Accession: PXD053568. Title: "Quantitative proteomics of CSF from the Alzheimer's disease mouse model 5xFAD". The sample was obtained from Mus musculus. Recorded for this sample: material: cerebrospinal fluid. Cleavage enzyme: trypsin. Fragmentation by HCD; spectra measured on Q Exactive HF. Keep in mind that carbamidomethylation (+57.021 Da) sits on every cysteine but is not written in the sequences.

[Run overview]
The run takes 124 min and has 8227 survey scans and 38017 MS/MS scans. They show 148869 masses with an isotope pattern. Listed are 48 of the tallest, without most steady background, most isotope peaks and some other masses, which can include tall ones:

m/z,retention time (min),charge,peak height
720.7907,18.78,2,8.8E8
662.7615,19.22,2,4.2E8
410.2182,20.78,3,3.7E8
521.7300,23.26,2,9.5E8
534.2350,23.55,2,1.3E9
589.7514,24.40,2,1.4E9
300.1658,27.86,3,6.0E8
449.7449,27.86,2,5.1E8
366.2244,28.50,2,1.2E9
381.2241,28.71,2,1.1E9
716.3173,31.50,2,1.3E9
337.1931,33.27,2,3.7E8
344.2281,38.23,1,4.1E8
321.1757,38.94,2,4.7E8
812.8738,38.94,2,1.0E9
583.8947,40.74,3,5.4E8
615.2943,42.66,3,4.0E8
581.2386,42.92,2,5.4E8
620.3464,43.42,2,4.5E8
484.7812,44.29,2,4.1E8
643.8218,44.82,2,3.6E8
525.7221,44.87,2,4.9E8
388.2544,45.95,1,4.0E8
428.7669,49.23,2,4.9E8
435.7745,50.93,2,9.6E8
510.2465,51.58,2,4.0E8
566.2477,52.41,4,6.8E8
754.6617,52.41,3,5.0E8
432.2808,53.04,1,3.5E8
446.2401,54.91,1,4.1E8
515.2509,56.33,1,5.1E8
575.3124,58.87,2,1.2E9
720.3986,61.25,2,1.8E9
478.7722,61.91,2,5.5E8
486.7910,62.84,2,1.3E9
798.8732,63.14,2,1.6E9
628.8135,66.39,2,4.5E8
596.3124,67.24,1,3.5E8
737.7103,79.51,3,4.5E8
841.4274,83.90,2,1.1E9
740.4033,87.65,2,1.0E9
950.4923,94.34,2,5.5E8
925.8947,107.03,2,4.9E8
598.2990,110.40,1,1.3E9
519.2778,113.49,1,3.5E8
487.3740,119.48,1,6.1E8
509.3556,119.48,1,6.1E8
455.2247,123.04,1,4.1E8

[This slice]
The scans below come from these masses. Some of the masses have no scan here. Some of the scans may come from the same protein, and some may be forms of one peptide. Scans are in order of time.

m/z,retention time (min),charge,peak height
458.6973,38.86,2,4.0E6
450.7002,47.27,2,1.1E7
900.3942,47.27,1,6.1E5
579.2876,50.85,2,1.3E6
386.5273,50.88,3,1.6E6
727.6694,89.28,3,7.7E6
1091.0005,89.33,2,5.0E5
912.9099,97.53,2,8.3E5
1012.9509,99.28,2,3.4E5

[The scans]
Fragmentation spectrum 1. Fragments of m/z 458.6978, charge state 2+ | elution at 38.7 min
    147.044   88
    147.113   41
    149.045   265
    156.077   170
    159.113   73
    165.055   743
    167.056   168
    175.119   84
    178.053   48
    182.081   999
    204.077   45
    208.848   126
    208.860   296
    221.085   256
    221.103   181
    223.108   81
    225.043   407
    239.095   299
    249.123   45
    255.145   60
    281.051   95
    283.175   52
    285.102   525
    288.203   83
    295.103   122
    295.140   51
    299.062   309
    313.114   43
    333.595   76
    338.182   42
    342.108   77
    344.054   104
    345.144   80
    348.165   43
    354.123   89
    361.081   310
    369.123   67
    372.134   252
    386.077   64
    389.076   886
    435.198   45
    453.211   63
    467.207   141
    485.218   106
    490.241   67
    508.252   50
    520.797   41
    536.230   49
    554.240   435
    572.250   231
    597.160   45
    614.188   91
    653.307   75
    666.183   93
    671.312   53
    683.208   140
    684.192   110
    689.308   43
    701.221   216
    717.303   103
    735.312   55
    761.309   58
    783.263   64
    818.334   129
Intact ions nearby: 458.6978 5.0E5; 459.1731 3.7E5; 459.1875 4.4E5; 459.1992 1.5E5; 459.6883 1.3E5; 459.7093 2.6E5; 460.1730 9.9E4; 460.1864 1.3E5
Putative peptide: M[+15.9949]HSLSYY
Confidence: good, 95%
Also possible: none
Protein: SPARC-like protein 1 (Sparcl1, P70663)
Fragment ions: 182.081 [y(1)] | 221.103 [b(2)-CH4SO] | 285.102 [b(2)] | 338.182 [int HSL] | 345.144 [y(2)] | 354.123 [b(3)-H2O] | 372.134 [b(3)] | 467.207 [b(4)-H2O] | 485.218 [b(4)] | 508.252 [b(5)-CH4SO] | 554.240 [b(5)-H2O] | 572.250 [b(5)] | 671.312 [b(6)-CH4SO] | 717.303 [b(6)-H2O] | 735.312 [b(6)]

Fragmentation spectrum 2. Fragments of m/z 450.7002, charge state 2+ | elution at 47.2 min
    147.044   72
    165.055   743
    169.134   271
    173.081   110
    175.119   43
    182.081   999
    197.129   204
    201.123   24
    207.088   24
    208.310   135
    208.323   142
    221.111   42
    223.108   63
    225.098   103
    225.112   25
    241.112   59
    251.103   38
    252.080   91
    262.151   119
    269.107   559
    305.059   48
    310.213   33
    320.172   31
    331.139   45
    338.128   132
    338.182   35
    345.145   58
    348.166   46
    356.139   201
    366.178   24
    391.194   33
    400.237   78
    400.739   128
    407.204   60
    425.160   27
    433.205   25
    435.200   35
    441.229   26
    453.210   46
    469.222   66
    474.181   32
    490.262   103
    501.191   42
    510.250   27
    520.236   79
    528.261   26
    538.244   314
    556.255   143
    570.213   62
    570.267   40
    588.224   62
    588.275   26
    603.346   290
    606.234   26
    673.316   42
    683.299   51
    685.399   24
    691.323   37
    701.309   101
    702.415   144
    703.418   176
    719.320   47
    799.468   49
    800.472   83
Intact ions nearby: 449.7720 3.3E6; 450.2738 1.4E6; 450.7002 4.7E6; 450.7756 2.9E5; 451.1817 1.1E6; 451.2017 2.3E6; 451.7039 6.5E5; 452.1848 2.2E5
Relative to scan 1, the neutral mass is about 16.00 Da lighter. Recurring here: that scan's y(1) and y(2). Moved by the same mass: scan 1's b(2) to 269.107, b(3) to 356.139, b(4) to 469.222, b(5) to 556.255, b(6) to 719.320.
Putative peptide: MHSLSYY
Confidence: firm, 98%
Also possible: none
Protein: SPARC-like protein 1 (Sparcl1, P70663)
Fragment ions: 182.081 [y(1)] | 241.112 [a(2)] | 269.107 [b(2)] | 320.172 [int HSL-H2O] | 338.128 [b(3)-H2O] | 338.182 [int HSL] | 345.145 [y(2)] | 356.139 [b(3)] | 441.229 [a(4)] | 469.222 [b(4)] | 528.261 [a(5)] | 538.244 [b(5)-H2O] | 556.255 [b(5)] | 691.323 [a(6)] | 701.309 [b(6)-H2O] | 719.320 [b(6)]

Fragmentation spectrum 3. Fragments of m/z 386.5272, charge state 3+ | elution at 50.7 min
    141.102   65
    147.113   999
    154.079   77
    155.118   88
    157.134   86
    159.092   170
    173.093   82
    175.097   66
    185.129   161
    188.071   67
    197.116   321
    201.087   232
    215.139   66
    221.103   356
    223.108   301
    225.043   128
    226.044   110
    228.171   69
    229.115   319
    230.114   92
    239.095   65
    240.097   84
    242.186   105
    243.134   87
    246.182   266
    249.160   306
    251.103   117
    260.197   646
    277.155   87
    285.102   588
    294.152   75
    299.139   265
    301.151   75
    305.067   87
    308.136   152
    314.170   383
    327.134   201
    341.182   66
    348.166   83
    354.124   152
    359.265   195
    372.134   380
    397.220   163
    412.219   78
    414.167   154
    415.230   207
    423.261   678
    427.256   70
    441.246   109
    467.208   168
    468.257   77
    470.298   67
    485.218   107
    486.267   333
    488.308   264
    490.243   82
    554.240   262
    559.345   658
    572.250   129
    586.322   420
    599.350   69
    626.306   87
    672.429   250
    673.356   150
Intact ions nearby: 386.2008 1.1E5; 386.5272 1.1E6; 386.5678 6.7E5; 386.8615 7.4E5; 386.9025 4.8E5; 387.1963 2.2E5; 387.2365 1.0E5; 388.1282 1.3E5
Compared with scan 1, the neutral mass is about 241.18 Da heavier. Shared peaks include that scan's b(2), b(3), b(4) and b(5). Shifted by that mass: that scan's y(1) to 423.261 (y(3) here), y(2) to 586.322 (y(4) here).
Putative peptide: M[+15.9949]HSLSYYLK
Confidence: firm, 99%
Also possible: none
Protein: SPARC-like protein 1 (Sparcl1, P70663)
Fragment ions: 147.113 [y(1)] | 221.103 [b(2)-CH4SO] | 242.186 [y(2)-H2O] | 260.197 [y(2)] | 285.102 [b(2)] | 308.136 [b(3)-CH4SO] | 354.124 [b(3)-H2O] | 372.134 [b(3)] | 414.167 [int SYY] | 423.261 [y(3)] | 467.208 [b(4)-H2O] | 485.218 [b(4)] | 554.240 [b(5)-H2O] | 572.250 [b(5)] | 586.322 [y(4)] | 673.356 [y(5)]

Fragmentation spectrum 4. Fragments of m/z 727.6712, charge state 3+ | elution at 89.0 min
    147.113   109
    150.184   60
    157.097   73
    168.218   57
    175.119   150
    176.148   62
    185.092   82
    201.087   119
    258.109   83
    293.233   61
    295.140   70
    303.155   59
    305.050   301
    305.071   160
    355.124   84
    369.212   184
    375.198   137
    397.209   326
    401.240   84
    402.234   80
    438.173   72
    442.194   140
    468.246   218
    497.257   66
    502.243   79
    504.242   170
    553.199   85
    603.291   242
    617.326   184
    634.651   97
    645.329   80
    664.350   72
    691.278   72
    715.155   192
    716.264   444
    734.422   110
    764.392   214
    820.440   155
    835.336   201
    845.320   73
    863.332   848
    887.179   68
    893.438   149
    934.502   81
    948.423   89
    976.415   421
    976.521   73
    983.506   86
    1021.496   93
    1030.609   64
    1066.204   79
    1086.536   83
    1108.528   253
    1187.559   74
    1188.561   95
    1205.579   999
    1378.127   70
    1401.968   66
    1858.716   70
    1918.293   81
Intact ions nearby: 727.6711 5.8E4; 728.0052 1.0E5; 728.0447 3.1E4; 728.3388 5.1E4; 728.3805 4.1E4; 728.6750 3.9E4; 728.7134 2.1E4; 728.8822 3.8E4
Putative peptide: HGAGDDYFIPSQEFLEAER
Confidence: firm, 99%
Also possible: none
Protein: SPARC-like protein 1 (Sparcl1, P70663)
Fragment ions: 157.097 [int PS-CO] | 175.119 [y(1)] | 185.092 [int PS] | 201.087 [int EA] | 258.109 [int QE] | 375.198 [y(3)] | 438.173 [b(5)] | 442.194 [int PSQE] | 502.243 [y(8)-H2O++] | 504.242 [y(4)] | 553.199 [b(6)] | 603.291 [y(10)++] | 617.326 [y(5)] | 716.264 [b(7)] | 764.392 [y(6)] | 835.336 [a(8)] | 845.320 [b(8)-H2O] | 863.332 [b(8)] | 893.438 [y(7)] | 948.423 [a(9)] | 976.415 [b(9)] | 1021.496 [y(8)] | 1108.528 [y(9)] | 1187.559 [y(10)-H2O] | 1188.561 [y(10)-NH3] | 1205.579 [y(10)]

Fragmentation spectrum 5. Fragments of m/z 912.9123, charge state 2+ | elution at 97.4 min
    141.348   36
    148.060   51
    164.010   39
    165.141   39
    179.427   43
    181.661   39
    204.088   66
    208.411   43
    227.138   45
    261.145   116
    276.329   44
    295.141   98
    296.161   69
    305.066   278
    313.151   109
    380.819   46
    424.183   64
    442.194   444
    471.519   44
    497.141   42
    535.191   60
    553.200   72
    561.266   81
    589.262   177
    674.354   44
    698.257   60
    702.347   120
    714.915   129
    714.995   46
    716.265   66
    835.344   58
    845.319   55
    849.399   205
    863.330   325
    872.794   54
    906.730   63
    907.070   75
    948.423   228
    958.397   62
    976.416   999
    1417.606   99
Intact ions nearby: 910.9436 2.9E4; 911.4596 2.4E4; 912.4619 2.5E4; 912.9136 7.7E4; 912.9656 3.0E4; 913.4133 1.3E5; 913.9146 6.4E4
Compared with scan 4, the neutral mass is about 356.18 Da lighter. Shared peaks include scan 4's b(6), b(7), b(8) and b(9). Shifted by that mass: that scan's y(4) to 148.060 (y(1) here), y(5) to 261.145 (y(2) here), y(10) to 849.399 (y(7) here).
Putative peptide: HGAGDDYFIPSQEFLE
Confidence: good, 90%
Also possible: none
Protein: SPARC-like protein 1 (Sparcl1, P70663)
Fragment ions: 148.060 [y(1)] | 261.145 [y(2)] | 295.141 [int PSQ-H2O] | 313.151 [int PSQ] | 442.194 [int PSQE] | 535.191 [b(6)-H2O] | 553.200 [b(6)] | 589.262 [int PSQEF] | 698.257 [b(7)-H2O] | 702.347 [int PSQEFL] | 716.265 [b(7)] | 845.319 [b(8)-H2O] | 849.399 [y(7)] | 863.330 [b(8)] | 948.423 [a(9)] | 958.397 [b(9)-H2O] | 976.416 [b(9)] | 1417.606 [b(13)]

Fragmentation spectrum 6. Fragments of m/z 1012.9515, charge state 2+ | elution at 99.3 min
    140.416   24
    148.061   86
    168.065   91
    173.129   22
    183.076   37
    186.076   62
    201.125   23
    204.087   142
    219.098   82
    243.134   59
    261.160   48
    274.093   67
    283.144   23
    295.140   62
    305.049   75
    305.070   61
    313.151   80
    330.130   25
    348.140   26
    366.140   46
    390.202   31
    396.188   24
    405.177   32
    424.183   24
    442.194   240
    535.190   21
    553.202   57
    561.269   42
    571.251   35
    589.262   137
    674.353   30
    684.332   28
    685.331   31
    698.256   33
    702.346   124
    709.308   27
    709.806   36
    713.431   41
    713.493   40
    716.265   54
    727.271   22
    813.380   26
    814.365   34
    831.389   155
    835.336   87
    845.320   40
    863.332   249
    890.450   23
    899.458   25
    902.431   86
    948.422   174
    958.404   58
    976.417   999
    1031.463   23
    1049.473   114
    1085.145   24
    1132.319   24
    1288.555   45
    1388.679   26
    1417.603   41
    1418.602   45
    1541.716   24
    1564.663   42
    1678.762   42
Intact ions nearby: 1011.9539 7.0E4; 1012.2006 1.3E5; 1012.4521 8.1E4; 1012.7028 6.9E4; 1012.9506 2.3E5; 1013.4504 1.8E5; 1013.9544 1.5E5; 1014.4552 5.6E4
Relative to scan 4, this peptide measures about 156.10 Da lighter. Shared peaks include that scan's b(6), b(7), b(8) and b(9). Moved by the same mass: scan 4's y(3) to 219.098 (y(2) here), y(4) to 348.140 (y(3) here), y(10) to 1049.473 (y(9) here).
Putative peptide: HGAGDDYFIPSQEFLEAE
Confidence: firm, 99%
Also possible: none
Protein: SPARC-like protein 1 (Sparcl1, P70663)
Fragment ions: 148.061 [y(1)] | 219.098 [y(2)] | 243.134 [int LE] | 261.160 [int FI] | 295.140 [int PSQ-H2O] | 313.151 [int PSQ] | 330.130 [y(3)-H2O] | 348.140 [y(3)] | 390.202 [int EFL] | 405.177 [int QEF] | 442.194 [int PSQE] | 535.190 [b(6)-H2O] | 553.202 [b(6)] | 589.262 [int PSQEF] | 698.256 [b(7)-H2O] | 702.346 [int PSQEFL] | 709.308 [b(13)++] | 709.806 [b(13)++ isotope] | 716.265 [b(7)] | 835.336 [a(8)] | 845.320 [b(8)-H2O] | 863.332 [b(8)] | 948.422 [a(9)] | 958.404 [b(9)-H2O] | 976.417 [b(9)] | 1031.463 [y(9)-H2O] | 1049.473 [y(9)] | 1288.555 [b(12)] | 1417.603 [b(13)] | 1418.602 [b(13) isotope] | 1564.663 [b(14)]

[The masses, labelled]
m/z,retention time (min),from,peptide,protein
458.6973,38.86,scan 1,M[+15.9949]HSLSYY,Sparcl1
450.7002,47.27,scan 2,MHSLSYY,Sparcl1
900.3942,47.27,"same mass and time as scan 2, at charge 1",MHSLSYY,Sparcl1
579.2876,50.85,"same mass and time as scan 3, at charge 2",M[+15.9949]HSLSYYLK,Sparcl1
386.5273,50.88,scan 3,M[+15.9949]HSLSYYLK,Sparcl1
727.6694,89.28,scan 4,HGAGDDYFIPSQEFLEAER,Sparcl1
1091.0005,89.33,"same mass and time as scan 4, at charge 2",HGAGDDYFIPSQEFLEAER,Sparcl1
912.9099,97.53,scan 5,HGAGDDYFIPSQEFLE,Sparcl1
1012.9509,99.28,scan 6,HGAGDDYFIPSQEFLEAE,Sparcl1

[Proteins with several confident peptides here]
- Scans 1, 2, 3, 4, 5 and 6: 5 peptides of SPARC-like protein 1 (Sparcl1, P70663). These scans cover residues 343-370 of its 650 residues.